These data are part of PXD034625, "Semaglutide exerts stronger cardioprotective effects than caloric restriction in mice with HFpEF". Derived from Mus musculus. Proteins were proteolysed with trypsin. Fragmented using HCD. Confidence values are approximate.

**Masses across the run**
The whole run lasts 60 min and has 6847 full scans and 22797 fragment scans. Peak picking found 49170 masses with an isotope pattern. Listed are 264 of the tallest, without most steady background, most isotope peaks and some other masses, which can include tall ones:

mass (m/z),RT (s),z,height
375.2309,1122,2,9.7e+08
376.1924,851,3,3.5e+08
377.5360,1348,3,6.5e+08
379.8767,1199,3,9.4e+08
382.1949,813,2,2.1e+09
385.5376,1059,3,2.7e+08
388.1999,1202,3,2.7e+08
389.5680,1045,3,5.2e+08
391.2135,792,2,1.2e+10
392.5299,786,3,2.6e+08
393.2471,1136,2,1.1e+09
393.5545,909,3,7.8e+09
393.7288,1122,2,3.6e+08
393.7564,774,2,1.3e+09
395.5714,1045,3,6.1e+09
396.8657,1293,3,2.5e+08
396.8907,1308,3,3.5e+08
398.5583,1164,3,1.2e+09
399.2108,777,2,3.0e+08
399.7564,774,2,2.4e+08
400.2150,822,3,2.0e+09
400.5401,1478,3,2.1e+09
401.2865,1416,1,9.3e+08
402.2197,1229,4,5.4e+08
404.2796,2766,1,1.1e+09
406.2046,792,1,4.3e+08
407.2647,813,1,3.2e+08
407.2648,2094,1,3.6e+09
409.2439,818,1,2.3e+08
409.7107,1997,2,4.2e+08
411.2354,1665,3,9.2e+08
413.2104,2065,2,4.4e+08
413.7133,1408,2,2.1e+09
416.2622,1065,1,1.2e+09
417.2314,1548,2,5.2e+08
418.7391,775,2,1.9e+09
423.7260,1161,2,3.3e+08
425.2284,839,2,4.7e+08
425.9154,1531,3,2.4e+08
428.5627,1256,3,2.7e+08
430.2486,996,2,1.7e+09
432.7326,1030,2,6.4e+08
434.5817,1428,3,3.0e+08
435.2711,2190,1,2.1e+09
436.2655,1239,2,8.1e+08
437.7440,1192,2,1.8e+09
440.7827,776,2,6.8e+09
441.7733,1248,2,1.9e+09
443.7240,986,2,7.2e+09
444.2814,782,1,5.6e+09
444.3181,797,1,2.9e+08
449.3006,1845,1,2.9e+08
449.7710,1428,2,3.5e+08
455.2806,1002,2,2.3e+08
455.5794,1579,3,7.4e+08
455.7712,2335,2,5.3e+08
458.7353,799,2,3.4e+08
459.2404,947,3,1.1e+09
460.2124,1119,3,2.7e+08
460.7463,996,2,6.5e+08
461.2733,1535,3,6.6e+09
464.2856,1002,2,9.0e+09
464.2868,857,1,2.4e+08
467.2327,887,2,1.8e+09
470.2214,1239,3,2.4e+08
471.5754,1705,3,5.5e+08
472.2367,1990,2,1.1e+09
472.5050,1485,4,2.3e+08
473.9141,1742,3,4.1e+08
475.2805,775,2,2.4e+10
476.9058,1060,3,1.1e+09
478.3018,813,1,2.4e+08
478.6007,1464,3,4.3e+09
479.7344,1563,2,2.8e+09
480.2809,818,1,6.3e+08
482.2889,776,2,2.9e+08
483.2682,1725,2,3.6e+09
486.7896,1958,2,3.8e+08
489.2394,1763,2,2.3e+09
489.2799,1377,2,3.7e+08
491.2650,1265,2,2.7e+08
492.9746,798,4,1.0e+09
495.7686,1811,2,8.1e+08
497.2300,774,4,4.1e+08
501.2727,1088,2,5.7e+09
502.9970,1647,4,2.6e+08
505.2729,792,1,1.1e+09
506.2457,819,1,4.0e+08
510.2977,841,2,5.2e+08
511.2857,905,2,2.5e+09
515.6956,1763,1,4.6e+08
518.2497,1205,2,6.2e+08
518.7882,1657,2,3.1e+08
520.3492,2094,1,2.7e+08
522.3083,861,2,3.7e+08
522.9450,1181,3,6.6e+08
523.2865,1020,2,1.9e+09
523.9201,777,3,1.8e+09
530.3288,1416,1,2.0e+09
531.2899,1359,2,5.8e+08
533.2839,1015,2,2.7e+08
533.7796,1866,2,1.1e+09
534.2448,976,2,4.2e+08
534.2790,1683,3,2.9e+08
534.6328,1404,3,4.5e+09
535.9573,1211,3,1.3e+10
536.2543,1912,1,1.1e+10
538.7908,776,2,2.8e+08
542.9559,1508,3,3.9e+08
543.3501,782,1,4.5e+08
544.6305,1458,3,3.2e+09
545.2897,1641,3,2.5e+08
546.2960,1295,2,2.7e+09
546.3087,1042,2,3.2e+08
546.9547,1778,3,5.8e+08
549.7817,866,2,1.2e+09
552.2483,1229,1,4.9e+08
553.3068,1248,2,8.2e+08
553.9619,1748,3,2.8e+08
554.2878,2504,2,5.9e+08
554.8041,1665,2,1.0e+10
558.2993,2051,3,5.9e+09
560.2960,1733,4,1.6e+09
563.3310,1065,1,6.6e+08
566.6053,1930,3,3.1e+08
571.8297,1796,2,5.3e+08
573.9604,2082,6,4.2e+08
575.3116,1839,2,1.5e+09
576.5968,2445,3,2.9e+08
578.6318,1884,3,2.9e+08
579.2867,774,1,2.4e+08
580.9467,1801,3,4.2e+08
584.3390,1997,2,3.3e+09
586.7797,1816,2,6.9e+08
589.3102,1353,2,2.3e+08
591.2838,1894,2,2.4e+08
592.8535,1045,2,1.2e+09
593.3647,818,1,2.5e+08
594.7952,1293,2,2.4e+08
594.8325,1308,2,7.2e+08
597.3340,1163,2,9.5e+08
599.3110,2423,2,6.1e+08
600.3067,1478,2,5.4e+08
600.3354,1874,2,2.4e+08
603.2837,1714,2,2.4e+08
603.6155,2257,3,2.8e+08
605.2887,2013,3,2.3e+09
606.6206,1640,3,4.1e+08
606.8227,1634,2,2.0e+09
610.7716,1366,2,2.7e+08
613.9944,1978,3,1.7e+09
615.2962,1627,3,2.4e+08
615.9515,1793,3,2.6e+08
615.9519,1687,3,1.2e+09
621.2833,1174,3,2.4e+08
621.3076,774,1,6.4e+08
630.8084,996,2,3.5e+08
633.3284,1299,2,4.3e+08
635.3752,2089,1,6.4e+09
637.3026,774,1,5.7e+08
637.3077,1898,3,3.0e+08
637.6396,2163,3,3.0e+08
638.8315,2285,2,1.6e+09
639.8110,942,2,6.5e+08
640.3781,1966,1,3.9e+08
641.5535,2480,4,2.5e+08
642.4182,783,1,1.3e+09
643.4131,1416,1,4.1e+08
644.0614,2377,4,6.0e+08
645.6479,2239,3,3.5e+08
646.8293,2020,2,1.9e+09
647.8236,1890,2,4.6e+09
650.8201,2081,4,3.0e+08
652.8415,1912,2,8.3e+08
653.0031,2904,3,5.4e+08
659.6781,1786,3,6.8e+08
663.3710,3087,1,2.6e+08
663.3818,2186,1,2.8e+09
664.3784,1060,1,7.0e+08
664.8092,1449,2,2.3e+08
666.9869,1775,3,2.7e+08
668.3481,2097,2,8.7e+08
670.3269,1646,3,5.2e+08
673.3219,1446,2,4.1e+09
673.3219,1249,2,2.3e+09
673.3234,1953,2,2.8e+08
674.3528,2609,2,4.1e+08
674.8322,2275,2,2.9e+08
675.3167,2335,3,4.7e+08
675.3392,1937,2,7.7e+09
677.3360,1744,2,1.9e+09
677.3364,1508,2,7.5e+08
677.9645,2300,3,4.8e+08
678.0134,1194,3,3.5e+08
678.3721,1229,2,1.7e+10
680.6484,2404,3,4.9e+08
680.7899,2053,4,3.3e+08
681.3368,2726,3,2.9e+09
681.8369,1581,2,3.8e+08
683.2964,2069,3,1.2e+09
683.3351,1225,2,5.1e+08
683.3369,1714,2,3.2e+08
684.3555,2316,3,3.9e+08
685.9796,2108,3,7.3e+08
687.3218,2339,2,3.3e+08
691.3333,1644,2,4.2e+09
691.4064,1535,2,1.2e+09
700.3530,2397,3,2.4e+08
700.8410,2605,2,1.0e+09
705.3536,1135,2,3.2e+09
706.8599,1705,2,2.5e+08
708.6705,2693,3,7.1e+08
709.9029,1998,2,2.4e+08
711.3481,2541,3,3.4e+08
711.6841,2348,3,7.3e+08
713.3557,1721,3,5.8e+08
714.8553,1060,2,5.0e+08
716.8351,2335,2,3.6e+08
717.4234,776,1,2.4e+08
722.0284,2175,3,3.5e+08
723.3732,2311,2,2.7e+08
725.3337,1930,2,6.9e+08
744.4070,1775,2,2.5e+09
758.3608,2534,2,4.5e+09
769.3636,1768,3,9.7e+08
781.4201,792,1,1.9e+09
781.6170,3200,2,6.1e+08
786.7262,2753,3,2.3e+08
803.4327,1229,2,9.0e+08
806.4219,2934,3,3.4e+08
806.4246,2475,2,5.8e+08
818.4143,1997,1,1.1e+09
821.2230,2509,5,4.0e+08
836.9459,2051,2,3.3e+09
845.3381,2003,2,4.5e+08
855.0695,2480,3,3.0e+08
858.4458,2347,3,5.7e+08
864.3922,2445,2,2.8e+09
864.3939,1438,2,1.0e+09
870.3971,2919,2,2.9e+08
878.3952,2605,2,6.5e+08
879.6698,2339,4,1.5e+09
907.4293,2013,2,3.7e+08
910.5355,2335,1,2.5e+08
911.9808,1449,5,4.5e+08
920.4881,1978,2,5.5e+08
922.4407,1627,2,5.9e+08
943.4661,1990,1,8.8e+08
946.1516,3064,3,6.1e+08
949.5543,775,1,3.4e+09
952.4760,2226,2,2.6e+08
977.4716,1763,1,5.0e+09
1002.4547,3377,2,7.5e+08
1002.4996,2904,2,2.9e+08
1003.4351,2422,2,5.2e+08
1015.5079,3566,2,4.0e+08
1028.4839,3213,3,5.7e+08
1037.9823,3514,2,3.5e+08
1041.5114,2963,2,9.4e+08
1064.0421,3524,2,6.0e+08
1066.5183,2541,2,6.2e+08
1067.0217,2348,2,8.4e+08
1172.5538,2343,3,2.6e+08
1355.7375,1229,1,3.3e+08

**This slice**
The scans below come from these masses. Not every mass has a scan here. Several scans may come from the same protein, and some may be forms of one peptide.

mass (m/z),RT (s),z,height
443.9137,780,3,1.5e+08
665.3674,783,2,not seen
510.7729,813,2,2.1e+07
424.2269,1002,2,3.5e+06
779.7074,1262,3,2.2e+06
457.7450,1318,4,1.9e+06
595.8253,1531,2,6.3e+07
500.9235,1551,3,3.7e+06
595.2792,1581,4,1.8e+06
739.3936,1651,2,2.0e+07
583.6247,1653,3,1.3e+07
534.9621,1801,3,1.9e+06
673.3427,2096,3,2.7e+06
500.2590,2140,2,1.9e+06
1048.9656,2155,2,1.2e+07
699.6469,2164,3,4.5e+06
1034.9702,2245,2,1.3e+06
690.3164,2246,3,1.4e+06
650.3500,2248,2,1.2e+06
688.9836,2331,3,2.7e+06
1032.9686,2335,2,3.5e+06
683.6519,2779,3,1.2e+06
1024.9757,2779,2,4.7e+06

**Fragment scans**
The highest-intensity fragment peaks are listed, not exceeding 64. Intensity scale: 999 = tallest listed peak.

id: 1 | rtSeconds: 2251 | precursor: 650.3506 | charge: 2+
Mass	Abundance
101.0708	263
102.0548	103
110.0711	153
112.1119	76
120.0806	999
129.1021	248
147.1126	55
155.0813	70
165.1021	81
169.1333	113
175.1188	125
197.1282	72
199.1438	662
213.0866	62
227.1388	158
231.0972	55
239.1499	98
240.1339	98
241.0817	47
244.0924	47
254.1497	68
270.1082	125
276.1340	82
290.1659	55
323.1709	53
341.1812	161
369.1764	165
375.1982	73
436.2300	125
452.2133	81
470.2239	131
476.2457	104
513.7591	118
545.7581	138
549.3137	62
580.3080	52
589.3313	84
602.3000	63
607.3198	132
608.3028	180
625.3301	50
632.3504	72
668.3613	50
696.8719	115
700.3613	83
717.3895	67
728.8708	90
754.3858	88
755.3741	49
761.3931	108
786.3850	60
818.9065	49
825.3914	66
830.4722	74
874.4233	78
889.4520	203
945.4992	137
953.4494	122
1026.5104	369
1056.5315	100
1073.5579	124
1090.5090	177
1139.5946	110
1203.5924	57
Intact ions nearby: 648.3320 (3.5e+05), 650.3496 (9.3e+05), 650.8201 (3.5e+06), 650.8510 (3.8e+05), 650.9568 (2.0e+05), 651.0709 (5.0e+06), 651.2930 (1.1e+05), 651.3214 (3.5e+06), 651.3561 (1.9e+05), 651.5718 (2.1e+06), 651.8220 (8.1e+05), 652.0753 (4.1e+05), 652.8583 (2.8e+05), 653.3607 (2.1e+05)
Assignment: (+26)-SLQDLQLTNNK
Est. probability: 60%
Next best: none of these, 40%
Assigned peaks:
y1+	147.1126
y3+	375.1982
y4+	476.2457
y5+	589.3313
y6+	717.3895
y7+	830.4722
y8+	945.4992
y9+	1073.5579
b2+	227.1388
b4+	470.2239
y1-H2O+	129.1021
y6-NH3+	700.3613
y9-NH3+	1056.5315
b4-H2O+	452.2133
a2+	199.1438
Imm-Q	101.0708

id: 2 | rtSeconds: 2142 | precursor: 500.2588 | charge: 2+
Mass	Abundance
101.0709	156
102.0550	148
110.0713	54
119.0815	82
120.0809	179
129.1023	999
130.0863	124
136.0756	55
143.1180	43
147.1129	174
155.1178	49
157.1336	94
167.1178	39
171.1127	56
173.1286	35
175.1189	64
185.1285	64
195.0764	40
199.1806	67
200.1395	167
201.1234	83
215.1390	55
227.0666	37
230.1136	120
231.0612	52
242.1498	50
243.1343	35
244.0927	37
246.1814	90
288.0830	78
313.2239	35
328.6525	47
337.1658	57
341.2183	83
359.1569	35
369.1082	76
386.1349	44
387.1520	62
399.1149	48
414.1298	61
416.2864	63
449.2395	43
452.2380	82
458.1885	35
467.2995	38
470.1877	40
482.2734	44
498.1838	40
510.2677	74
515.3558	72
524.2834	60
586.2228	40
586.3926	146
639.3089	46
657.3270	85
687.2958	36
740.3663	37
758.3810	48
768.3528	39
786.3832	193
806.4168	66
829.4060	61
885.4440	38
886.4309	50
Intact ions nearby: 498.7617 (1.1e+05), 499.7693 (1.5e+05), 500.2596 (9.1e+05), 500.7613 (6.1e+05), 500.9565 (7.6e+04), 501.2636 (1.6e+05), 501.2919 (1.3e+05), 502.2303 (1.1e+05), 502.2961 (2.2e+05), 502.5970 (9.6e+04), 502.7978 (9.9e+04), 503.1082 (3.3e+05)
Assignment: no reliable match

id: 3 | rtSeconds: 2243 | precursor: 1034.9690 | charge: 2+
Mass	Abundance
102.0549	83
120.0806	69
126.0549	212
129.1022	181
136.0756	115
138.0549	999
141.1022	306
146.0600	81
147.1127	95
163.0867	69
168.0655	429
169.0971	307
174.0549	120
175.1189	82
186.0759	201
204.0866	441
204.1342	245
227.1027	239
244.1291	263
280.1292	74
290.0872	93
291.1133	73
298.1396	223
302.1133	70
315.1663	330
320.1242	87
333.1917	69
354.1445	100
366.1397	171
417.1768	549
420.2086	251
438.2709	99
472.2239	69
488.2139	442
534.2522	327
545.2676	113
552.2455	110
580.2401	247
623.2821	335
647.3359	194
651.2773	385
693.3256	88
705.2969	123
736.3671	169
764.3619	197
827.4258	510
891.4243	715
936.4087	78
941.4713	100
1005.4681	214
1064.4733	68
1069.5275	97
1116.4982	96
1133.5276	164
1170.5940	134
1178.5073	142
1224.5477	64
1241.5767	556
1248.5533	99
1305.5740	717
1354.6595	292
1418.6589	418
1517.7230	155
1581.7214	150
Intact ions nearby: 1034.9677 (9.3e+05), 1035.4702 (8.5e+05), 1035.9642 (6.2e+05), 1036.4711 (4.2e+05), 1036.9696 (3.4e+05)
Assignment: APEW(kyn)YIGDQNPM(ox)LNSEGK
Est. probability: 80%
Next best: APEW(kyn)YIGDQNP(ox)MLNSEGK, 5%
Assigned peaks under the best match:
y1+	147.1127
y2+	204.1342
y4+	420.2086
y5+	534.2522
y6+	647.3359
y8+	891.4243
y9+	1005.4681
y10+	1133.5276
y11+	1248.5533
y12+	1305.5740
y13+	1418.6589
y14+	1581.7214
b2+	169.0971
b3+	298.1396
b4+	488.2139
b5+	651.2773
b6+	764.3619
b8+	936.4087
b9+	1064.4733
b10+	1178.5073
y1-H2O+	129.1022
y3-H2O+	315.1663
y8-CH4SO+	827.4258
y9-CH4SO+	941.4713
y10-CH4SO+	1069.5275
y10-NH3+	1116.4982
y12-CH4SO+	1241.5767
y13-CH4SO+	1354.6595
y14-CH4SO+	1517.7230
b3-H2O+	280.1292
a2+	141.1022
a5+	623.2821
a6+	736.3671
int PE	227.1027
int EW(kyn)-H2O	302.1133
int EW(kyn)	320.1242
int W(kyn)Y	354.1445
int PEW(kyn)	417.1768
int NPM(ox)L	472.2239
int PEW(kyn)Y	580.2401
int PEW(kyn)YI	693.3256
Imm-E	102.0549
Imm-Y	136.0756

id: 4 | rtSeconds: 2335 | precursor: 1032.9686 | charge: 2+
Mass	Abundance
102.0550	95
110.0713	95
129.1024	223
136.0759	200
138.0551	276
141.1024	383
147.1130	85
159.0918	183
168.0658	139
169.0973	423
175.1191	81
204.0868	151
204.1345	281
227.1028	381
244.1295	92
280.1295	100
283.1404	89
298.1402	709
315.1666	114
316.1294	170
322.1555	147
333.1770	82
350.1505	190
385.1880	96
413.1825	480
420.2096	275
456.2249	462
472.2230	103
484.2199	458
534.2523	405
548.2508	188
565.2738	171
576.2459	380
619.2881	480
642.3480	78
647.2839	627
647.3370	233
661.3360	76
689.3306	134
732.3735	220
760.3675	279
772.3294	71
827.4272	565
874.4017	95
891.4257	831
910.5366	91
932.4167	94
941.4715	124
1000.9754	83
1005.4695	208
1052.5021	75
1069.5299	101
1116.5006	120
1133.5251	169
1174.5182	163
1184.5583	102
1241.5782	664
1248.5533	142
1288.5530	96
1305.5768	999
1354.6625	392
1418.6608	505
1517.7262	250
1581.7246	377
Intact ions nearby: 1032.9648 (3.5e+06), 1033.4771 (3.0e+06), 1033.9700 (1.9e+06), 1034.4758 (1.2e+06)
Assignment: APEWYIGDQNPM(ox)LNSEGK
Est. probability: 99%
Next best: none in contention
Assigned peaks:
y1+	147.1130
y2+	204.1345
y3+	333.1770
y4+	420.2096
y5+	534.2523
y6+	647.3370
y8+	891.4257
y9+	1005.4695
y10+	1133.5251
y11+	1248.5533
y12+	1305.5768
y13+	1418.6608
y14+	1581.7246
b2+	169.0973
b3+	298.1402
b4+	484.2199
b5+	647.2839
b6+	760.3675
b8+	932.4167
b10+	1174.5182
y1-H2O+	129.1024
y3-H2O+	315.1666
y8-CH4SO+	827.4272
y8-NH3+	874.4017
y9-CH4SO+	941.4715
y10-CH4SO+	1069.5299
y10-NH3+	1116.5006
y11-CH4SO+	1184.5583
y12-CH4SO+	1241.5782
y12-NH3+	1288.5530
y13-CH4SO+	1354.6625
y14-CH4SO+	1517.7262
b3-H2O+	280.1295
a2+	141.1024
a4+	456.2249
a5+	619.2881
a6+	732.3735
parent-CH4SO++	1000.9754
int PE	227.1028
int EW	316.1294
int WY-CO	322.1555
int WY	350.1505
int PEW	413.1825
int NPM(ox)L	472.2230
int PEWY	576.2459
int PEWYI	689.3306
Imm-E	102.0550
Imm-Y	136.0759
Imm-W	159.0918

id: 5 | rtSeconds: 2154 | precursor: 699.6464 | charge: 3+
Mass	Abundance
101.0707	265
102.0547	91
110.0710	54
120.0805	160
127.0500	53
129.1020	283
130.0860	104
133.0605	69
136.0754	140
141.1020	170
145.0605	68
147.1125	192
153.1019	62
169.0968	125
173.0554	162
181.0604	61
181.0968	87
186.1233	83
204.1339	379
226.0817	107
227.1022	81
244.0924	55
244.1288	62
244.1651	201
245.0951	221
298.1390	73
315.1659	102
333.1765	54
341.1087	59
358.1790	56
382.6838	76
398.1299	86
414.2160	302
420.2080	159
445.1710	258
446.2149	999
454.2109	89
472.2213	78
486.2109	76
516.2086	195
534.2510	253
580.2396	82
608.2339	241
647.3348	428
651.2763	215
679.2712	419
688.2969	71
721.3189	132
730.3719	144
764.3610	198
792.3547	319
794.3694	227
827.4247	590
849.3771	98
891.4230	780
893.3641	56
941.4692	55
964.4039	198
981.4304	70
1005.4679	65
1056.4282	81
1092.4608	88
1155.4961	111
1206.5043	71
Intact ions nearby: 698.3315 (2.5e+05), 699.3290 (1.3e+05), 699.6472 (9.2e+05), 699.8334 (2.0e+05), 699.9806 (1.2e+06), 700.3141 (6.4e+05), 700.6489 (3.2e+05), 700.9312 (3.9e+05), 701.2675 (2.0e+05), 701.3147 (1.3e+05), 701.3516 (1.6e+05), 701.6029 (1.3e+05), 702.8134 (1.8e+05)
Against scan 4, the neutral mass is about 31.99 Da heavier. The peaks in common include scan 4's y1+, y2+, y3+, y4+, y5+, y6+, y8+ and y9+. Shifted by that mass: scan 4's b4+ to 516.2086, b5+ to 679.2712, b6+ to 792.3547, b8+ to 964.4039, b10+ to 1206.5043.
Assignment: APEW(diox)YIGDQNPM(ox)LNSEGK
Est. probability: 90%
Next best: none in contention
Assigned peaks:
y1+	147.1125
y2+	204.1339
y3+	333.1765
y4+	420.2080
y5+	534.2510
y6+	647.3348
y7+	794.3694
y8+	891.4230
y8++	446.2149
y9+	1005.4679
b2+	169.0968
b3+	298.1390
b4+	516.2086
b5+	679.2712
b6+	792.3547
b7+	849.3771
b8+	964.4039
b9+	1092.4608
b10+	1206.5043
y1-H2O+	129.1020
y1-NH3+	130.0860
y2-H2O+	186.1233
y3-H2O+	315.1659
y7-CH4SO+	730.3719
y8-CH4SO+	827.4247
y8-CH4SO++	414.2160
y9-CH4SO+	941.4692
a2+	141.1020
a5+	651.2763
a6+	764.3610
int GD-CO	145.0605
int GD	173.0554
int PE	227.1022
int DQ	244.0924
int PM(ox)	245.0951
int PM(ox)L	358.1790
int PEW(diox)	445.1710
int NPM(ox)L	472.2213
int PEW(diox)Y	608.2339
int PM(ox)LNSE	688.2969
int PEW(diox)YI	721.3189
Imm-Q	101.0707
Imm-E	102.0547
Imm-Y	136.0754

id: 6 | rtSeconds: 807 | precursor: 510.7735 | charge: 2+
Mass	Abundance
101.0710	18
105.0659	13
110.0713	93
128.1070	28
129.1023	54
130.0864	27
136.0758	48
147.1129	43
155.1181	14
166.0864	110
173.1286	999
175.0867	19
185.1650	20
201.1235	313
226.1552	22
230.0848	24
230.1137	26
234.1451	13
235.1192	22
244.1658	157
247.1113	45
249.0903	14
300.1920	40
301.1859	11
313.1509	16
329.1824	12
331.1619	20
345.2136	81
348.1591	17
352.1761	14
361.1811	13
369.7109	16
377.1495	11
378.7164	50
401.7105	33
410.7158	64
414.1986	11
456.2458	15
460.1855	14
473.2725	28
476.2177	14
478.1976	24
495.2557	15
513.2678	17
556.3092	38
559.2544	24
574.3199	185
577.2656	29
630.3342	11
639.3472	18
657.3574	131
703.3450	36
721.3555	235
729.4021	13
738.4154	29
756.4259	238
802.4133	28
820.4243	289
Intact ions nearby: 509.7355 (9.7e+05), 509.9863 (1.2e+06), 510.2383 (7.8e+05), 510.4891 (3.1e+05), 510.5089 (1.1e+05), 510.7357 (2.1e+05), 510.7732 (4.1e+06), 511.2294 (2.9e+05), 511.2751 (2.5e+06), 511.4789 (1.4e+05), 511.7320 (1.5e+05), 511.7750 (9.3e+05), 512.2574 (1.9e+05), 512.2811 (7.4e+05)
Assignment: SIVM(ox)TQTPK
Est. probability: 99%
Next best: none in contention
Assigned peaks:
y1+	147.1129
y2+	244.1658
y3+	345.2136
y4+	473.2725
y5+	574.3199
y6+	721.3555
y6++	361.1811
y7+	820.4243
y7++	410.7158
b2+	201.1235
b3+	300.1920
y1-H2O+	129.1023
y1-NH3+	130.0864
y2-H2O+	226.1552
y4-NH3+	456.2458
y5-H2O+	556.3092
y6-CH4SO+	657.3574
y6-H2O+	703.3450
y6-CH4SO++	329.1824
y6-H2O++	352.1761
y7-CH4SO+	756.4259
y7-H2O+	802.4133
y7-CH4SO++	378.7164
y7-H2O++	401.7105
a2+	173.1286
int TQ	230.1137
int VM(ox)	247.1113
int M(ox)T	249.0903
int TQT-H2O	313.1509
int TQT	331.1619
int VM(ox)T	348.1591
int M(ox)TQ	377.1495
int VM(ox)TQ	476.2177
int M(ox)TQT	478.1976
Imm-Q	101.0710

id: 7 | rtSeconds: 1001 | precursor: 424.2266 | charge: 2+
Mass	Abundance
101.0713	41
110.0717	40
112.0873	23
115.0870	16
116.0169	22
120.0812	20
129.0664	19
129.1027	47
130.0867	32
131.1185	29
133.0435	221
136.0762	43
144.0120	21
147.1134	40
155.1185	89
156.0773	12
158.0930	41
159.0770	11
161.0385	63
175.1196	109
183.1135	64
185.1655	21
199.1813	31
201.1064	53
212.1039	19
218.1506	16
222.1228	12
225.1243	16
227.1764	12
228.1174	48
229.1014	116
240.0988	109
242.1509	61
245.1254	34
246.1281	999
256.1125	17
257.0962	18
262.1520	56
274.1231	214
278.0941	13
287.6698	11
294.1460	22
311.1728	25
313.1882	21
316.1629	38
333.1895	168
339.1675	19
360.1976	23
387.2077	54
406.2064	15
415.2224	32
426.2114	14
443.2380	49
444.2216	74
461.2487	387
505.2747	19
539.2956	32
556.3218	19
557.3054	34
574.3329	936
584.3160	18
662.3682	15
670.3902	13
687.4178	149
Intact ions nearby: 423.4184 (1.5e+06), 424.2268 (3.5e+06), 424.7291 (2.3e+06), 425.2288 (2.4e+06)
Assignment: C(cam)LLQASR
Est. probability: 99%
Next best: none in contention
Assigned peaks:
y1+	175.1196
y2+	262.1520
y3+	333.1895
y4+	461.2487
y5+	574.3329
y5++	287.6698
y6+	687.4178
b2+	274.1231
b3+	387.2077
y1-NH3+	158.0930
y2-NH3+	245.1254
y3-NH3+	316.1629
y4-H2O+	443.2380
y4-NH3+	444.2216
y4-H2O++	222.1228
y5-H2O+	556.3218
y5-NH3+	557.3054
y6-NH3+	670.3902
b2-H2O+	256.1125
a1+	133.0435
a2+	246.1281
parent-H2O++	415.2224
int AS	159.0770
int LL-CO	199.1813
int LL	227.1764
int LQ	242.1509
int LQA	313.1882
Imm-Q	101.0713
Imm-R-NH3	112.0873

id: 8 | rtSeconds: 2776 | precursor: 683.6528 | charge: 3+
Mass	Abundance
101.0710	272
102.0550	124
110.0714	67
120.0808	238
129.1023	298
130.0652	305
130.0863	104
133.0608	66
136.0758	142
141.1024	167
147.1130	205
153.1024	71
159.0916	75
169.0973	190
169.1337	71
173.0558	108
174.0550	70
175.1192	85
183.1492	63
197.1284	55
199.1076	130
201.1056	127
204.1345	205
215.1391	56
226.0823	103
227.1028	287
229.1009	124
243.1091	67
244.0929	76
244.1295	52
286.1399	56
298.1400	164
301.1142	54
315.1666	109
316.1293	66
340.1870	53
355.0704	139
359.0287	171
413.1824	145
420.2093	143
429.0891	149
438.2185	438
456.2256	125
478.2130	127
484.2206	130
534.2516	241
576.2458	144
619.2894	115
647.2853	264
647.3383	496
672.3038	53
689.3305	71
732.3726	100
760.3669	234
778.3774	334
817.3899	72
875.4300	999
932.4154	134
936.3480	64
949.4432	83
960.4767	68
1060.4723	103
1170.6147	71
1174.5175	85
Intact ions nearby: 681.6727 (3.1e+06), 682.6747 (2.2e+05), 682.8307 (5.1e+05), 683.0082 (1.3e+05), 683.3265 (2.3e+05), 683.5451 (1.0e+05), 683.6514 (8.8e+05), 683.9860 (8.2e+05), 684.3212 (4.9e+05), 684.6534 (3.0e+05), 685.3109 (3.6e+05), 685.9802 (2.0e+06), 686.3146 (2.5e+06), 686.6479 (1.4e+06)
Relative to scan 4, this peptide measures about 15.99 Da lighter. The peaks in common include that scan's b6+, b8+, b10+, y1+, y2+, y4+, y5+ and y6+. Shifted by that mass: scan 4's y8+ to 875.4300.
Assignment: APEWYIGDQNPMLNSEGK
Est. probability: 99%
Next best: none in contention
Assigned peaks:
y1+	147.1130
y2+	204.1345
y4+	420.2093
y5+	534.2516
y6+	647.3383
y7+	778.3774
y8+	875.4300
y8++	438.2185
b2+	169.0973
b3+	298.1400
b4+	484.2206
b5+	647.2853
b6+	760.3669
b7+	817.3899
b8+	932.4154
b9+	1060.4723
b10+	1174.5175
y1-H2O+	129.1023
y1-NH3+	130.0863
y3-H2O+	315.1666
a2+	141.1024
a4+	456.2256
a5+	619.2894
a6+	732.3726
int GD	173.0558
int PE-CO	199.1076
int PM-CO	201.1056
int PE	227.1028
int PM	229.1009
int QN	243.1091
int DQ	244.0929
int IGD	286.1399
int GDQ	301.1142
int EW	316.1293
int PEW	413.1824
int PEWY	576.2458
int PMLNSE	672.3038
int PEWYI	689.3305
Imm-Q	101.0710
Imm-E	102.0550
Imm-Y	136.0758
Imm-W	159.0916

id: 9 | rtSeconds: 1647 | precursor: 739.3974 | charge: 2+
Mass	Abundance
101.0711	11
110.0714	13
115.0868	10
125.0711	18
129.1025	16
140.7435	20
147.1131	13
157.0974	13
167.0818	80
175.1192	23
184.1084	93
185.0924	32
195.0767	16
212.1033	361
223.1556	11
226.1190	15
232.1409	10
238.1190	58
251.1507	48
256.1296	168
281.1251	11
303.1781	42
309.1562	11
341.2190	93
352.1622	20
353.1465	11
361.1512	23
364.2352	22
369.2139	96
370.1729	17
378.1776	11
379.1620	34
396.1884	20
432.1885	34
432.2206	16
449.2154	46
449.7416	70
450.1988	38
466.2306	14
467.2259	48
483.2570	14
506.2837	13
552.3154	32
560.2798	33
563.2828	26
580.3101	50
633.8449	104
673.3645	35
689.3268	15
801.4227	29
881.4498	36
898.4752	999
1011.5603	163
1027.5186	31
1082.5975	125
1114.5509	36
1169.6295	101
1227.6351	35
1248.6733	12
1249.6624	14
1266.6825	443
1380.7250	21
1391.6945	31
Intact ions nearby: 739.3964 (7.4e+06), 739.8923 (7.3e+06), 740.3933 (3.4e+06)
Assignment: PNPSALPQLQEQR
Est. probability: 90%
Next best: none in contention
Assigned peaks:
y1+	175.1192
y2+	303.1781
y3+	432.2206
y4+	560.2798
y5+	673.3645
y6+	801.4227
y7+	898.4752
y7++	449.7416
y8+	1011.5603
y8++	506.2837
y9+	1082.5975
y10+	1169.6295
y11+	1266.6825
y11++	633.8449
y12+	1380.7250
b2+	212.1033
b3+	309.1562
b4+	396.1884
b5+	467.2259
b6+	580.3101
y7-NH3+	881.4498
y11-H2O+	1248.6733
y11-NH3+	1249.6624
b2-NH3+	195.0767
b4-H2O+	378.1776
b4-NH3+	379.1620
b5-H2O+	449.2154
b5-NH3+	450.1988
b6-NH3+	563.2828
a2+	184.1084
a6+	552.3154
int PS-CO	157.0974
int PS-H2O	167.0818
int PS	185.0924
int PQ	226.1190
int PSA-H2O	238.1190
int PSA	256.1296
int PSAL	369.2139
int NPSA	370.1729
Imm-Q	101.0711

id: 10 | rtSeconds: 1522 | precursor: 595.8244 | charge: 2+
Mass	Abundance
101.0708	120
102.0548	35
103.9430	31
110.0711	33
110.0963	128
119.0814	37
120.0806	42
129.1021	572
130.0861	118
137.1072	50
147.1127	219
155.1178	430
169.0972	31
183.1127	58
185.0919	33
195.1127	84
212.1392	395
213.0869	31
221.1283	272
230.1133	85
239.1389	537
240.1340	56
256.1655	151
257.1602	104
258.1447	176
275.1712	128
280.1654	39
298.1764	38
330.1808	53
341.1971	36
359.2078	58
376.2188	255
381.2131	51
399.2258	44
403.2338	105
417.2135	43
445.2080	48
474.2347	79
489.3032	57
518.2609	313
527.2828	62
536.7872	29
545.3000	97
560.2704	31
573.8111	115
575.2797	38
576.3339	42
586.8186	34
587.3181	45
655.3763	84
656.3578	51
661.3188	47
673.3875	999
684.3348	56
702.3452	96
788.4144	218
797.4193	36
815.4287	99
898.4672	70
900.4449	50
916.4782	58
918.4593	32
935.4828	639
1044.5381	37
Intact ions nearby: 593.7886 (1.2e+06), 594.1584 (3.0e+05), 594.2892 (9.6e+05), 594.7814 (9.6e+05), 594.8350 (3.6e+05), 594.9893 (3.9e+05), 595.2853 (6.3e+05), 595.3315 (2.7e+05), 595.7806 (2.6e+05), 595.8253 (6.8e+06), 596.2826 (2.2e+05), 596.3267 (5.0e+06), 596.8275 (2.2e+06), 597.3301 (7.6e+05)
Assignment: (+26)-TKFDPSLTQK
Est. probability: 85%
Next best: none of these, 15%
Assigned peaks:
y1+	147.1127
y2+	275.1712
y3+	376.2188
y4+	489.3032
y5+	576.3339
y6+	673.3875
y7+	788.4144
y8+	935.4828
b2+	256.1655
b3+	403.2338
b4+	518.2609
b6+	702.3452
b7+	815.4287
b8+	916.4782
b9+	1044.5381
y1-H2O+	129.1021
y1-NH3+	130.0861
y2-H2O+	257.1602
y2-NH3+	258.1447
y6-H2O+	655.3763
y6-NH3+	656.3578
y8-NH3+	918.4593
b2-NH3+	239.1389
b6-H2O+	684.3348
b7-H2O+	797.4193
b8-H2O+	898.4672
parent-H2O++	586.8186
int PS	185.0919
int DP	213.0869
int TQ	230.1133
int PSL-H2O	280.1654
int PSL	298.1764
int PSLT	399.2258
int PSLTQ	527.2828
Imm-Q	101.0708
Imm-F	120.0806
parent-H2O++ isotope	587.3181

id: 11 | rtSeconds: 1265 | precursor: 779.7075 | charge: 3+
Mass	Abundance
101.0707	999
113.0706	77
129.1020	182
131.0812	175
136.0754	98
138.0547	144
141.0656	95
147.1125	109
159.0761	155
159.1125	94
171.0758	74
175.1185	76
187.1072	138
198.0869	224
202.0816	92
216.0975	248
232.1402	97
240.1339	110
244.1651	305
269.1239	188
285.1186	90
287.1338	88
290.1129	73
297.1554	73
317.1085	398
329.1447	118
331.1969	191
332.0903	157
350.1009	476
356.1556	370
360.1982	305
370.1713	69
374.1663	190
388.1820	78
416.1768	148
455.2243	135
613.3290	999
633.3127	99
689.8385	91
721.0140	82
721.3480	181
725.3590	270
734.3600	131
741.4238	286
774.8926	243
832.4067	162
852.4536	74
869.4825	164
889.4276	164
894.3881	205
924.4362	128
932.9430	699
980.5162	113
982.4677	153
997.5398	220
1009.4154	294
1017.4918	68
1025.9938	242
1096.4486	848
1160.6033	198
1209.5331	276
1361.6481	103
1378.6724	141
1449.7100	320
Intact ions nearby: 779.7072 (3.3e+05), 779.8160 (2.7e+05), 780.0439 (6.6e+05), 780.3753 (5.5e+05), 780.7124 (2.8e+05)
Assignment: ASQSVSNDVAW(diox)YQQKPGQSPK
Est. probability: 90%
Next best: none in contention
Assigned peaks:
y1+	147.1125
y2+	244.1651
y3+	331.1969
y6+	613.3290
y7+	741.4238
y8+	869.4825
y9+	997.5398
y10+	1160.6033
y11+	1378.6724
y11++	689.8385
y12+	1449.7100
y12++	725.3590
y13++	774.8926
y14++	832.4067
y15++	889.4276
y16++	932.9430
y18++	1025.9938
b2+	159.0761
b3+	287.1338
b4+	374.1663
y1-H2O+	129.1020
y8-NH3+	852.4536
y9-NH3+	980.5162
y11-NH3+	1361.6481
y16-NH3++	924.4362
b2-H2O+	141.0656
b3-H2O+	269.1239
b4-H2O+	356.1556
b5-H2O+	455.2243
a2+	131.0812
int SV-CO	159.1125
int SV	187.1072
int SQ-H2O	198.0869
int SN	202.0816
int SQ	216.0975
int AW(diox)	290.1129
int SND	317.1085
int NDV	329.1447
int PGQS	370.1713
int SVSN	388.1820
int VSND	416.1768
Imm-Q	101.0707
Imm-Y	136.0754

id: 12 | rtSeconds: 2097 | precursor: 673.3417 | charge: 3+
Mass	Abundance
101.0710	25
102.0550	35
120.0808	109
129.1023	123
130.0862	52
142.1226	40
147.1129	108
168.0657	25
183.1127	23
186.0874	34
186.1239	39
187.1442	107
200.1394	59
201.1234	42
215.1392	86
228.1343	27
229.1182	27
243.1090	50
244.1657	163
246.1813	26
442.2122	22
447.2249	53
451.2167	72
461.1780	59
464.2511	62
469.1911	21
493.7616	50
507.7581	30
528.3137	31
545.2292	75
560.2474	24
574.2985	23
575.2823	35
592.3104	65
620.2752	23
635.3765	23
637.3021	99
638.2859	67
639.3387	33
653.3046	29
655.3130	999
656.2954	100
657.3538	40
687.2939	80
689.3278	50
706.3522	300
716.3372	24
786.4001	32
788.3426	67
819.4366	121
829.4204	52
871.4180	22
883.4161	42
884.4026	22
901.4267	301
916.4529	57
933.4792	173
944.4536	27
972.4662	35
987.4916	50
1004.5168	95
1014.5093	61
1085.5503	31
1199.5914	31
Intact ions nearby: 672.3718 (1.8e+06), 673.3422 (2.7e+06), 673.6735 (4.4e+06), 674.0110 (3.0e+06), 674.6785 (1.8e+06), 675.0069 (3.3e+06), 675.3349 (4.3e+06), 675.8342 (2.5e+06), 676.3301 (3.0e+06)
Assignment: LTGKQEEDLANINQW(diox)VK
Est. probability: 90%
Next best: none in contention
Assigned peaks:
y1+	147.1129
y2+	246.1813
y3+	464.2511
y4+	592.3104
y5+	706.3522
y6+	819.4366
y7+	933.4792
y8+	1004.5168
b2+	215.1392
b5+	528.3137
b6+	657.3538
b7+	786.4001
b8+	901.4267
b8++	451.2167
b9+	1014.5093
b9++	507.7581
b10+	1085.5503
b11+	1199.5914
y1-H2O+	129.1023
y1-NH3+	130.0862
y3-NH3+	447.2249
y4-H2O+	574.2985
y4-NH3+	575.2823
y5-NH3+	689.3278
y7-NH3+	916.4529
y8-NH3+	987.4916
y16-NH3++	944.4536
b8-H2O+	883.4161
b8-NH3+	884.4026
b8-H2O++	442.2122
a2+	187.1442
a3+	244.1657
int AN	186.0874
int GK	186.1239
int NI-CO	200.1394
int DL-CO	201.1234
int NI	228.1343
int DL	229.1182
int NQ	243.1090
int NQW(diox)	461.1780
int NQW(diox)V	560.2474
Imm-Q	101.0710
Imm-E	102.0550

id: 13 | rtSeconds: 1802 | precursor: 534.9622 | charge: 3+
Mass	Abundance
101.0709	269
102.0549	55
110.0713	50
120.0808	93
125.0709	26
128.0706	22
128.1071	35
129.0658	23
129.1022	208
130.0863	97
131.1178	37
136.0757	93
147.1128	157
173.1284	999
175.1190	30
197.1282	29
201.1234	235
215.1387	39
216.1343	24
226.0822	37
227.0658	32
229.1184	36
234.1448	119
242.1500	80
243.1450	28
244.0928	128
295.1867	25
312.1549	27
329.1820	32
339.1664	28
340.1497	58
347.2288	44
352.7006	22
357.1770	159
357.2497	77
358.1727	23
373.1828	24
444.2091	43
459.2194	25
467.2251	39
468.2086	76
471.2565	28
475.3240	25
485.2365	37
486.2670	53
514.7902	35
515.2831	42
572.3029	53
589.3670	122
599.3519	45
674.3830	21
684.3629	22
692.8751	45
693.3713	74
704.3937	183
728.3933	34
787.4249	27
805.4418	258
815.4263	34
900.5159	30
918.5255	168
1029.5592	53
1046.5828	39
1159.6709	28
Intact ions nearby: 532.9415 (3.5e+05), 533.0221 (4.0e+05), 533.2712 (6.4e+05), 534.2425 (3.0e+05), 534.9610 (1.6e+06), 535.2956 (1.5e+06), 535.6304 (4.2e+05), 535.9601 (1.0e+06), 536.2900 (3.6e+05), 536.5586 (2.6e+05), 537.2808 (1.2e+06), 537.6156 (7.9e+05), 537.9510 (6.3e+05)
Assignment: SLQDLQLTN(deam)NKISK
Est. probability: 98%
Next best: none in contention
Assigned peaks:
y1+	147.1128
y2+	234.1448
y3+	347.2288
y4+	475.3240
y5+	589.3670
y5++	295.1867
y6+	704.3937
y6++	352.7006
y7+	805.4418
y8+	918.5255
y9+	1046.5828
y10+	1159.6709
b2+	201.1234
b3+	329.1820
b4+	444.2091
y1-H2O+	129.1022
y1-NH3+	130.0863
y2-H2O+	216.1343
y7-H2O+	787.4249
y8-H2O+	900.5159
y9-NH3+	1029.5592
y9-H2O++	514.7902
y9-NH3++	515.2831
y12-H2O++	692.8751
y12-NH3++	693.3713
b3-NH3+	312.1549
a2+	173.1284
int LT-H2O	197.1282
int LT	215.1387
int DL	229.1184
int LQ	242.1500
int NK	243.1450
int QD	244.0928
int LQD	357.1770
int N(deam)NK	358.1727
int TN(deam)NK	459.2194
int N(deam)NKI	471.2565
int QDLQ	485.2365
Imm-Q	101.0709

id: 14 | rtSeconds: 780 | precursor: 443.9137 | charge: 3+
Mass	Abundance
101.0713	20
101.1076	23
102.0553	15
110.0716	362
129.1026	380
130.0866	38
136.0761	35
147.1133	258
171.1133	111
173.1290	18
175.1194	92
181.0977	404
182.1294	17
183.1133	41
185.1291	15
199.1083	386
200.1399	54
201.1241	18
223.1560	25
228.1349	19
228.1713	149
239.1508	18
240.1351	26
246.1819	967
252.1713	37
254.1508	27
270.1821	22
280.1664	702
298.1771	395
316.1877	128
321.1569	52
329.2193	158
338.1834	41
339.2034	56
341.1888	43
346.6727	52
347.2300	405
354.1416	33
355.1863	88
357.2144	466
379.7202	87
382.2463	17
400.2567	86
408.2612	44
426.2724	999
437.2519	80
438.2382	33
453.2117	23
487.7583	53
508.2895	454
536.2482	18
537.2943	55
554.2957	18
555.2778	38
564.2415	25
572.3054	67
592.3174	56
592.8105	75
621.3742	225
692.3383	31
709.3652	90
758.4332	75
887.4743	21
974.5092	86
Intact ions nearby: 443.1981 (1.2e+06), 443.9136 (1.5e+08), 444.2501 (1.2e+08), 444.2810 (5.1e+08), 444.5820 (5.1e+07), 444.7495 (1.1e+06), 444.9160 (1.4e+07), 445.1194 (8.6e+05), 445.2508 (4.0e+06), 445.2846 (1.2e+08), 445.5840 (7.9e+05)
Assignment: KQVSEHIAVYR
Est. probability: 99%
Next best: none in contention
Assigned peaks:
y1+	175.1194
y2+	338.1834
y3+	437.2519
y4+	508.2895
y5+	621.3742
y6+	758.4332
y6++	379.7202
y7+	887.4743
y8+	974.5092
y8++	487.7583
y9++	537.2943
b5+	572.3054
b6+	709.3652
b6++	355.1863
y2-NH3+	321.1569
y10-H2O++	592.3174
y10-NH3++	592.8105
b2-H2O+	239.1508
b2-NH3+	240.1351
b3-NH3+	339.2034
b5-H2O+	554.2957
b5-NH3+	555.2778
b6-NH3+	692.3383
b6-NH3++	346.6727
a1+	101.1076
parent-NH3+++	438.2382
int SEH	354.1416
int VSEH	453.2117
Imm-Q	101.0713
Imm-E	102.0553
Imm-H	110.0716
Imm-Y	136.0761

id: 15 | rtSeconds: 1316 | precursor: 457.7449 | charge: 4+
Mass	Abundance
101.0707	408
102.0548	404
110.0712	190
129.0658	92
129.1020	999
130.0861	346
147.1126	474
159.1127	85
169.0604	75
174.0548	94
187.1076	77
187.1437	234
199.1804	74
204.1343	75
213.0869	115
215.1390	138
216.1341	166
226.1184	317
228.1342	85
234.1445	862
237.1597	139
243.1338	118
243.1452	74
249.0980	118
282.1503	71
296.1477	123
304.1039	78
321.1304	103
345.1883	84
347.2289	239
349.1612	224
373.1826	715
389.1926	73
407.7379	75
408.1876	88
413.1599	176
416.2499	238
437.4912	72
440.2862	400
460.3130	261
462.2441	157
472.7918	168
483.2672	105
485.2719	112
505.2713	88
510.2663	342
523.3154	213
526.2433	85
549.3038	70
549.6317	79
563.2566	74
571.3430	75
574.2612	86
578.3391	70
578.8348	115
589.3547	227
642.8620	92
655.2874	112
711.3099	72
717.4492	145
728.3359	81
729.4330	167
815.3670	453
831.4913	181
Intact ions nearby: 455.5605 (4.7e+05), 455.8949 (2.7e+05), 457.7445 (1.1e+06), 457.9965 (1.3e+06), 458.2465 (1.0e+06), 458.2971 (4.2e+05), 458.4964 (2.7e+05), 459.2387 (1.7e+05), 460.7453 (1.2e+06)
Assignment: M(ox)QHLEQTLNKELISK
Est. probability: 99%
Next best: none in contention
Assigned peaks:
y1+	147.1126
y2+	234.1445
y3+	347.2289
y4+	460.3130
y5+	589.3547
y6+	717.4492
y7+	831.4913
y7++	416.2499
y8++	472.7918
y9++	523.3154
b3+	413.1599
b4+	526.2433
b5+	655.2874
y1-H2O+	129.1020
y1-NH3+	130.0861
y2-H2O+	216.1341
y5-H2O+	571.3430
y7-NH3++	407.7379
y10-H2O++	578.3391
y10-NH3++	578.8348
y11-H2O++	642.8620
b3-CH4SO+	349.1612
b4-CH4SO+	462.2441
int LNKE	485.2719
Imm-Q	101.0707
Imm-E	102.0548
Imm-H	110.0712

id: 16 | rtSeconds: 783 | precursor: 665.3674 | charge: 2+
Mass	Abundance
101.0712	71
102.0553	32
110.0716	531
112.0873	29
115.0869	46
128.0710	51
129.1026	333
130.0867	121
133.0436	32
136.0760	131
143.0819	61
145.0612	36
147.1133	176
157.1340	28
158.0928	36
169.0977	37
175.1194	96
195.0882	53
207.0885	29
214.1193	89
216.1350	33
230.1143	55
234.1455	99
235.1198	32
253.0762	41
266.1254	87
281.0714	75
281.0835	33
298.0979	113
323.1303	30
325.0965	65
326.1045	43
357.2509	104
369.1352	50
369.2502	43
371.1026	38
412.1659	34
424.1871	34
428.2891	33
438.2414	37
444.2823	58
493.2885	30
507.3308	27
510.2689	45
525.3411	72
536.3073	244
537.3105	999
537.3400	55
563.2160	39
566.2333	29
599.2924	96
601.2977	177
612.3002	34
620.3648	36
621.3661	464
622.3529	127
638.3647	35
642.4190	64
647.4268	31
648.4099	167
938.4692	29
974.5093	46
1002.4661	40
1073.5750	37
The same neutral mass as scan 14, in a different charge state and at about the same time. Recurring here: scan 14's y1+, y5+ and y8+.
Assignment: KQVSEHIAVYR
Est. probability: 90%
Next best: none in contention
Assigned peaks:
y1+	175.1194
y5+	621.3661
y8+	974.5093
y9+	1073.5750
y1-NH3+	158.0928
b8-H2O++	438.2414
Imm-Q	101.0712
Imm-E	102.0553
Imm-H	110.0716
Imm-R-NH3	112.0873
Imm-Y	136.0760

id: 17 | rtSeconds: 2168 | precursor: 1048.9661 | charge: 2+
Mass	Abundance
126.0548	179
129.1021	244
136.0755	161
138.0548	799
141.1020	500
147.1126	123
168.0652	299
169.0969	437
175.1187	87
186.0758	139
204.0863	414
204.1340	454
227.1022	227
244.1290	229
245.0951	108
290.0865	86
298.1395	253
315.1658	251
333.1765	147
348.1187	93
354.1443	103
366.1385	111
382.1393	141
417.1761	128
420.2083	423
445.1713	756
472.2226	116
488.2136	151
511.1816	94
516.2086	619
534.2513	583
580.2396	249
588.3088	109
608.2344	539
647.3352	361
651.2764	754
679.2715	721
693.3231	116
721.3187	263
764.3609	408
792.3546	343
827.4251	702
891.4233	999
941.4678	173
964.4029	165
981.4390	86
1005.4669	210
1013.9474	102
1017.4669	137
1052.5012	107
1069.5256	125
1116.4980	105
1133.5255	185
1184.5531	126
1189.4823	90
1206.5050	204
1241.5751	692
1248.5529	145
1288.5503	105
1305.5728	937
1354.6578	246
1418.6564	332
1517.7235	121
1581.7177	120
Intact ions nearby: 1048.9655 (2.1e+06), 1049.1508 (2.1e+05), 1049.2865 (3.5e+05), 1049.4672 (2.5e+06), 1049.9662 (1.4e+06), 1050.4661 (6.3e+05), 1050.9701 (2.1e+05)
The same neutral mass as scan 5, at another charge and at about the same time. Shared peaks include scan 5's y1+, y2+, y3+, y4+, y5+, y6+, y8+ and y9+.
Assignment: APEW(diox)YIGDQNPM(ox)LNSEGK
Est. probability: 75%
Next best: APEW(diox)YIGDQNP(ox)MLNSEGK, 15%
Assigned peaks under the best match:
y1+	147.1126
y2+	204.1340
y3+	333.1765
y4+	420.2083
y5+	534.2513
y6+	647.3352
y8+	891.4233
y9+	1005.4669
y10+	1133.5255
y11+	1248.5529
y12+	1305.5728
y13+	1418.6564
y14+	1581.7177
b2+	169.0969
b3+	298.1395
b4+	516.2086
b5+	679.2715
b6+	792.3546
b8+	964.4029
b10+	1206.5050
y1-H2O+	129.1021
y3-H2O+	315.1658
y8-CH4SO+	827.4251
y9-CH4SO+	941.4678
y10-CH4SO+	1069.5256
y10-NH3+	1116.4980
y11-CH4SO+	1184.5531
y12-CH4SO+	1241.5751
y12-NH3+	1288.5503
y13-CH4SO+	1354.6578
y14-CH4SO+	1517.7235
b10-NH3+	1189.4823
a2+	141.1020
a4+	488.2136
a5+	651.2764
a6+	764.3609
int PE	227.1022
int PM(ox)	245.0951
int EW(diox)	348.1187
int W(diox)Y-CO	354.1443
int W(diox)Y	382.1393
int PEW(diox)	445.1713
int NPM(ox)L	472.2226
int EW(diox)Y	511.1816
int PEW(diox)Y	608.2344
int PEW(diox)YI	721.3187
Imm-Y	136.0755

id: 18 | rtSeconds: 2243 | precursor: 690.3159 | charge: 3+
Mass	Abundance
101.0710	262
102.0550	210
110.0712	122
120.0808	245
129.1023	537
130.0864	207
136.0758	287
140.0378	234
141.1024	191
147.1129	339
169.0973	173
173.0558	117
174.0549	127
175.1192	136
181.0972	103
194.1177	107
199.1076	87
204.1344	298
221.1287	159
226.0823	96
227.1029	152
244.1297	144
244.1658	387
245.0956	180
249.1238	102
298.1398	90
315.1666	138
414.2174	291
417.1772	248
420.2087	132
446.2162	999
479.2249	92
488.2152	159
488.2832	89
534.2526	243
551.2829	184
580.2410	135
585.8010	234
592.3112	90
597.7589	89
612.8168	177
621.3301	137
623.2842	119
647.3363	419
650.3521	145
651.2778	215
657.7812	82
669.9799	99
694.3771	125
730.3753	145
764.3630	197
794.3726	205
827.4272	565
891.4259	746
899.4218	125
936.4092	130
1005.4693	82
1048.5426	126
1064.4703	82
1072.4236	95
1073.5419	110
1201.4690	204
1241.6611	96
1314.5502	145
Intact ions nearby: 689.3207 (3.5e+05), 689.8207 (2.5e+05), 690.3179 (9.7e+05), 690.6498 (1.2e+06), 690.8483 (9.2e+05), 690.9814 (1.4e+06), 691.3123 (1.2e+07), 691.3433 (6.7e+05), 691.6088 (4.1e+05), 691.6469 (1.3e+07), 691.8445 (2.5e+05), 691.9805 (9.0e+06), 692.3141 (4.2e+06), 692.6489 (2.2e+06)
Against scan 4, the neutral mass is about 4.00 Da heavier. The peaks in common include that scan's b3+, y1+, y2+, y4+, y5+, y6+, y8+ and y9+. Shifted by that mass: scan 4's b4+ to 488.2152, b5+ to 651.2778, b6+ to 764.3630, b8+ to 936.4092.
Assignment: APEW(kyn)YIGDQNPM(ox)LNSEGK
Est. probability: 90%
Next best: none in contention
Assigned peaks:
y1+	147.1129
y2+	204.1344
y4+	420.2087
y5+	534.2526
y6+	647.3363
y7+	794.3726
y8+	891.4259
y8++	446.2162
y9+	1005.4693
b2+	169.0973
b3+	298.1398
b4+	488.2152
b5+	651.2778
b6+	764.3630
b8+	936.4092
b9+	1064.4703
y1-H2O+	129.1023
y1-NH3+	130.0864
y3-H2O+	315.1666
y7-CH4SO+	730.3753
y8-CH4SO+	827.4272
y8-CH4SO++	414.2174
a2+	141.1024
a5+	623.2842
int GD	173.0558
int PE-CO	199.1076
int PE	227.1029
int PM(ox)	245.0956
int PEW(kyn)	417.1772
int PEW(kyn)Y	580.2410
Imm-Q	101.0710
Imm-E	102.0550
Imm-Y	136.0758

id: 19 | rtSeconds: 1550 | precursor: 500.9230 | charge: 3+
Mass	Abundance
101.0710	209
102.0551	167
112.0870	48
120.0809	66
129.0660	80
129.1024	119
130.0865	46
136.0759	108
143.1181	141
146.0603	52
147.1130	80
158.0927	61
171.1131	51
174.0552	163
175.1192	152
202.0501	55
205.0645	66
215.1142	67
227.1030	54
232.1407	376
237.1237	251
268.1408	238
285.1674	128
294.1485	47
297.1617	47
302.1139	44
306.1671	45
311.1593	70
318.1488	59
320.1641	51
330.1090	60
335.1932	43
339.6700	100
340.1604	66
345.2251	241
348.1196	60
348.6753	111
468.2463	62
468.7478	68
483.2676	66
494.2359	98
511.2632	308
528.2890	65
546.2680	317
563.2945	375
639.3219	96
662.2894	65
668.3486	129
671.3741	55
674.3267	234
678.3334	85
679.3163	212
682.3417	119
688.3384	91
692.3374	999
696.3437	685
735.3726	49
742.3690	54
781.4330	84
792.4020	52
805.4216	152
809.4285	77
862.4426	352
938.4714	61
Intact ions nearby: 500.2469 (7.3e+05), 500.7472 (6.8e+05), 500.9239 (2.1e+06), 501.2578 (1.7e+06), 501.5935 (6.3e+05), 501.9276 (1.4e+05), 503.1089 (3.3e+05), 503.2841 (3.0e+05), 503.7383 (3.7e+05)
Assignment: QRPEQGLEW(diox)IGR
Est. probability: 90%
Next best: none in contention
Assigned peaks:
y1+	175.1192
y2+	232.1407
y3+	345.2251
y4+	563.2945
y5+	692.3374
y6+	805.4216
y7+	862.4426
b2+	285.1674
b4+	511.2632
b5+	639.3219
b5++	320.1641
b6+	696.3437
b6++	348.6753
b7+	809.4285
b8+	938.4714
y1-NH3+	158.0927
y2-NH3+	215.1142
y4-NH3+	546.2680
y5-H2O+	674.3267
b2-NH3+	268.1408
b4-NH3+	494.2359
b5-H2O++	311.1593
b6-H2O+	678.3334
b6-NH3+	679.3163
b6-H2O++	339.6700
b6-NH3++	340.1604
b7-NH3+	792.4020
a1+	101.0710
a4+	483.2676
a6+	668.3486
a7+	781.4330
int GL-CO	143.1181
int GL	171.1131
int PE	227.1030
int EW(diox)-H2O	330.1090
int EW(diox)	348.1196
Imm-E	102.0551
Imm-R-NH3	112.0870

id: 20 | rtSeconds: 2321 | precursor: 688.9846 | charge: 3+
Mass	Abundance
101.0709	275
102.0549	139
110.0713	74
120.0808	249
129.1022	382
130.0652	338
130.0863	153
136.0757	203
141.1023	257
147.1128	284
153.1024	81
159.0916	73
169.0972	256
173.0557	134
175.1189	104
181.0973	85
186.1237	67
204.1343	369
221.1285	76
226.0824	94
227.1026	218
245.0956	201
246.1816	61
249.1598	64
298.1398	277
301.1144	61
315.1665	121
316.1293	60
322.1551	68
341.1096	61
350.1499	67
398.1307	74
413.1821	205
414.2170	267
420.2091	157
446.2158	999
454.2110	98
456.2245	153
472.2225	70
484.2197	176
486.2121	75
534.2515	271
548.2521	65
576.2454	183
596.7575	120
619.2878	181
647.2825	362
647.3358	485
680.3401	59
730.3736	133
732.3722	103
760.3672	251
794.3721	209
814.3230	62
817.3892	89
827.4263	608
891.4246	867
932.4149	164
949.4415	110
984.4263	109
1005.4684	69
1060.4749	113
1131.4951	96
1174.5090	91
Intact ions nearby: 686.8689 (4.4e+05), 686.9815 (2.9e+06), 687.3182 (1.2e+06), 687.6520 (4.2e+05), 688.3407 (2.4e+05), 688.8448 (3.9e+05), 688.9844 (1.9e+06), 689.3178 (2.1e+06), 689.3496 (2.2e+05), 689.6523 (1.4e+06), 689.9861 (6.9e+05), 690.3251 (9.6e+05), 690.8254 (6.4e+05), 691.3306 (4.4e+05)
Same neutral mass as scan 4, at another charge and at about the same time. Recurring here: scan 4's b10+, y1+, y2+, y4+, y5+, y6+, y8+ and y9+.
Assignment: APEWYIGDQNPM(ox)LNSEGK
Est. probability: 99%
Next best: none in contention
Assigned peaks:
y1+	147.1128
y2+	204.1343
y4+	420.2091
y5+	534.2515
y6+	647.3358
y7+	794.3721
y8+	891.4246
y8++	446.2158
y9+	1005.4684
b2+	169.0972
b3+	298.1398
b4+	484.2197
b5+	647.2825
b6+	760.3672
b7+	817.3892
b8+	932.4149
b9+	1060.4749
b10+	1174.5090
y1-H2O+	129.1022
y1-NH3+	130.0863
y2-H2O+	186.1237
y3-H2O+	315.1665
y7-CH4SO+	730.3736
y8-CH4SO+	827.4263
y8-CH4SO++	414.2170
a2+	141.1023
a4+	456.2245
a5+	619.2878
a6+	732.3722
int GD	173.0557
int PE	227.1026
int PM(ox)	245.0956
int GDQ	301.1144
int EW	316.1293
int WY-CO	322.1551
int WY	350.1499
int PEW	413.1821
int NPM(ox)L	472.2225
int PEWY	576.2454
Imm-Q	101.0709
Imm-E	102.0549
Imm-Y	136.0757
Imm-W	159.0916

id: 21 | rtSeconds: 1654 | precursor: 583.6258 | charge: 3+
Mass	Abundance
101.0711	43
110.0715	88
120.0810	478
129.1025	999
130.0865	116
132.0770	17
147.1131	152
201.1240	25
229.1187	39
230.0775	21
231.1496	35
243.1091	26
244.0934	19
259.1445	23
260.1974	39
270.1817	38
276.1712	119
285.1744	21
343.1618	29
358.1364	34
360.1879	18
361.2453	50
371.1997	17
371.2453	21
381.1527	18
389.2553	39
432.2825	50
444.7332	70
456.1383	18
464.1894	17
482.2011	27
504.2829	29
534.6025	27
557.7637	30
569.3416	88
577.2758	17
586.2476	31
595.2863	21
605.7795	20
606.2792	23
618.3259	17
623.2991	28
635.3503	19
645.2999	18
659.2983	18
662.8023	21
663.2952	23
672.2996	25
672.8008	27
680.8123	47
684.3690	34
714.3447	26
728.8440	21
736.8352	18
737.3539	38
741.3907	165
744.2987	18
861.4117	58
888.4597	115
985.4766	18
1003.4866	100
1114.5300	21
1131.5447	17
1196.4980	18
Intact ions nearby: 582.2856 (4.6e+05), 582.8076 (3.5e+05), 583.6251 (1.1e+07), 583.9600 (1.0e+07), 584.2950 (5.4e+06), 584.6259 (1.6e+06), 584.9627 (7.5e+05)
Assignment: FKLDNQDFGDHATLK
Est. probability: 99%
Next best: none in contention
Assigned peaks:
y1+	147.1131
y2+	260.1974
y3+	361.2453
y4+	432.2825
y5+	569.3416
y5++	285.1744
y6+	684.3690
y7+	741.3907
y7++	371.1997
y8+	888.4597
y8++	444.7332
y9+	1003.4866
y10+	1131.5447
y11++	623.2991
y12++	680.8123
y13++	737.3539
y14+++	534.6025
b2+	276.1712
b3+	389.2553
b4+	504.2829
b5+	618.3259
b7+	861.4117
b11++	659.2983
y1-H2O+	129.1025
y1-NH3+	130.0865
y9-H2O+	985.4766
y10-NH3++	557.7637
y12-NH3++	672.2996
y13-NH3++	728.8440
b2-NH3+	259.1445
b3-H2O+	371.2453
int LD-CO	201.1240
int LD	229.1187
int DN	230.0775
int NQ	243.1091
int QD	244.0934
int LDN	343.1618
int DNQ	358.1364
int GDHA	381.1527
Imm-Q	101.0711
Imm-H	110.0715
Imm-F	120.0810
y12-NH3++ isotope	672.8008

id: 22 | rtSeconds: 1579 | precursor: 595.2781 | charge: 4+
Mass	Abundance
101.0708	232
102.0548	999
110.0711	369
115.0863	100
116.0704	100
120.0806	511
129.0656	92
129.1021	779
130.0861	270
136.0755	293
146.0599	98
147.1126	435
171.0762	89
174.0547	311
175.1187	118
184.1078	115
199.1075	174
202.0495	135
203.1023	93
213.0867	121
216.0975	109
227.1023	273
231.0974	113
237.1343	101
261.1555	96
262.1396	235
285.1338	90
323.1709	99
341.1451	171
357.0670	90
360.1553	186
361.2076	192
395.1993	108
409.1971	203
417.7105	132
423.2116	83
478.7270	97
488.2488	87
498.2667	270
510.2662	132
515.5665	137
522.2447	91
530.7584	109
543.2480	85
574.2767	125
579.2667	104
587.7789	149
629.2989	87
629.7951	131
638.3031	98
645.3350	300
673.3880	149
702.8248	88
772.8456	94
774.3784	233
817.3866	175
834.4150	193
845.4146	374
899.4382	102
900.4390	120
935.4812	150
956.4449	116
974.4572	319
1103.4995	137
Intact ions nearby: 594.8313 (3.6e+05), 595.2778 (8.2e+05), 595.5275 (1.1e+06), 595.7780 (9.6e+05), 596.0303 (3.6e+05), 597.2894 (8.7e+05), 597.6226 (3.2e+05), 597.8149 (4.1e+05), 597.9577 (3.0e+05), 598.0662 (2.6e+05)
Assignment: W(diox)KKPFDPENTEEAEFHVDK
Est. probability: 90%
Next best: none in contention
Assigned peaks:
y1+	147.1126
y2+	262.1396
y3+	361.2076
y4+	498.2667
y5+	645.3350
y5++	323.1709
y6+	774.3784
y7+	845.4146
y7++	423.2116
y8+	974.4572
y9+	1103.4995
y13++	772.8456
y13+++	515.5665
b6+	834.4150
b6++	417.7105
b8++	530.7584
b9++	587.7789
b10++	638.3031
b11++	702.8248
y1-H2O+	129.1021
y1-NH3+	130.0861
y8-H2O+	956.4449
y8-H2O++	478.7270
y9-H2O++	543.2480
b6-NH3+	817.3866
b6-NH3++	409.1971
b8-NH3++	522.2447
b9-NH3++	579.2667
b10-H2O++	629.2989
b10-NH3++	629.7951
int PE-CO	199.1075
int TE-CO	203.1023
int DP	213.0867
int NT	216.0975
int PE	227.1023
int TE	231.0974
int HV	237.1343
int FH	285.1338
int PEN	341.1451
int PFD	360.1553
int KPFD	488.2488
Imm-E	102.0548
Imm-H	110.0711
Imm-F	120.0806

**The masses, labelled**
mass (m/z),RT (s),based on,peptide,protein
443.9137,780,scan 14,KQVSEHIAVYR,Selenop
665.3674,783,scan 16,KQVSEHIAVYR,Selenop
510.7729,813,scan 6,SIVM(ox)TQTPK,MAb 6H10 light chain (A0A0U5BC76)
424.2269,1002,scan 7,C(cam)LLQASR,Selenop
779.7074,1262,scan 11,ASQSVSNDVAW(diox)YQQKPGQSPK,a variant or close relative of MAb 6H10 light chain (A0A0U5BC76)
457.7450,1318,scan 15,M(ox)QHLEQTLNKELISK,Serpina1b (or a close relative)
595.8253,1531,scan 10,(+26)-TKFDPSLTQK,Serpinf2
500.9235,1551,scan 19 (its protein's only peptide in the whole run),QRPEQGLEW(diox)IGR,VDJ complex (A0NA69) (rests on one peptide)
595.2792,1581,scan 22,W(diox)KKPFDPENTEEAEFHVDK,Serpina1b
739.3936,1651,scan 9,PNPSALPQLQEQR,Serpinf2
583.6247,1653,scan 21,FKLDNQDFGDHATLK,Serpinf2
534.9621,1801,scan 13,SLQDLQLTN(deam)NKISK,Lum
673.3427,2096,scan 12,LTGKQEEDLANINQW(diox)VK,Serpinf2
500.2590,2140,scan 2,unassigned,-
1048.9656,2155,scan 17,APEW(diox)YIGDQNPM(ox)LNSEGK (site uncertain),Selenop
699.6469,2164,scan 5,APEW(diox)YIGDQNPM(ox)LNSEGK,Selenop
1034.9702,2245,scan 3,APEW(kyn)YIGDQNPM(ox)LNSEGK (site uncertain),Selenop
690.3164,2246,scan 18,APEW(kyn)YIGDQNPM(ox)LNSEGK,Selenop
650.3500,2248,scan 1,(+26)-SLQDLQLTNNK (uncertain),"Lum, if the peptide is right"
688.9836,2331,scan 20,APEWYIGDQNPM(ox)LNSEGK,Selenop
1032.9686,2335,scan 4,APEWYIGDQNPM(ox)LNSEGK,Selenop
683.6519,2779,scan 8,APEWYIGDQNPMLNSEGK,Selenop
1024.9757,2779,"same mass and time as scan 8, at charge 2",APEWYIGDQNPMLNSEGK,Selenop

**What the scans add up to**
- Scans 3, 4, 5, 7, 8, 14, 16, 17, 18 and 20: 3 peptides of Selenoprotein P (Selenop, P70274). These scans cover residues 31-48, 62-68 and 105-115 of its 380 residues.
- Scans 6 and 11: 2 peptides of MAb 6H10 light chain (LC, A0A0U5BC76) or of its close relatives.
- Scans 9, 10, 12 and 21: 4 peptides of Alpha-2-antiplasmin (Serpinf2, Q61247). These scans cover residues 50-64, 193-209, 243-252 and 436-448 of its 491 residues.
- Scans 15 and 22: 2 peptides of Alpha-1-antitrypsin 1-2 (Serpina1b, P22599). These scans cover residues 212-230 and 278-292 of its 413 residues. 1 of the peptides could also come from a close relative.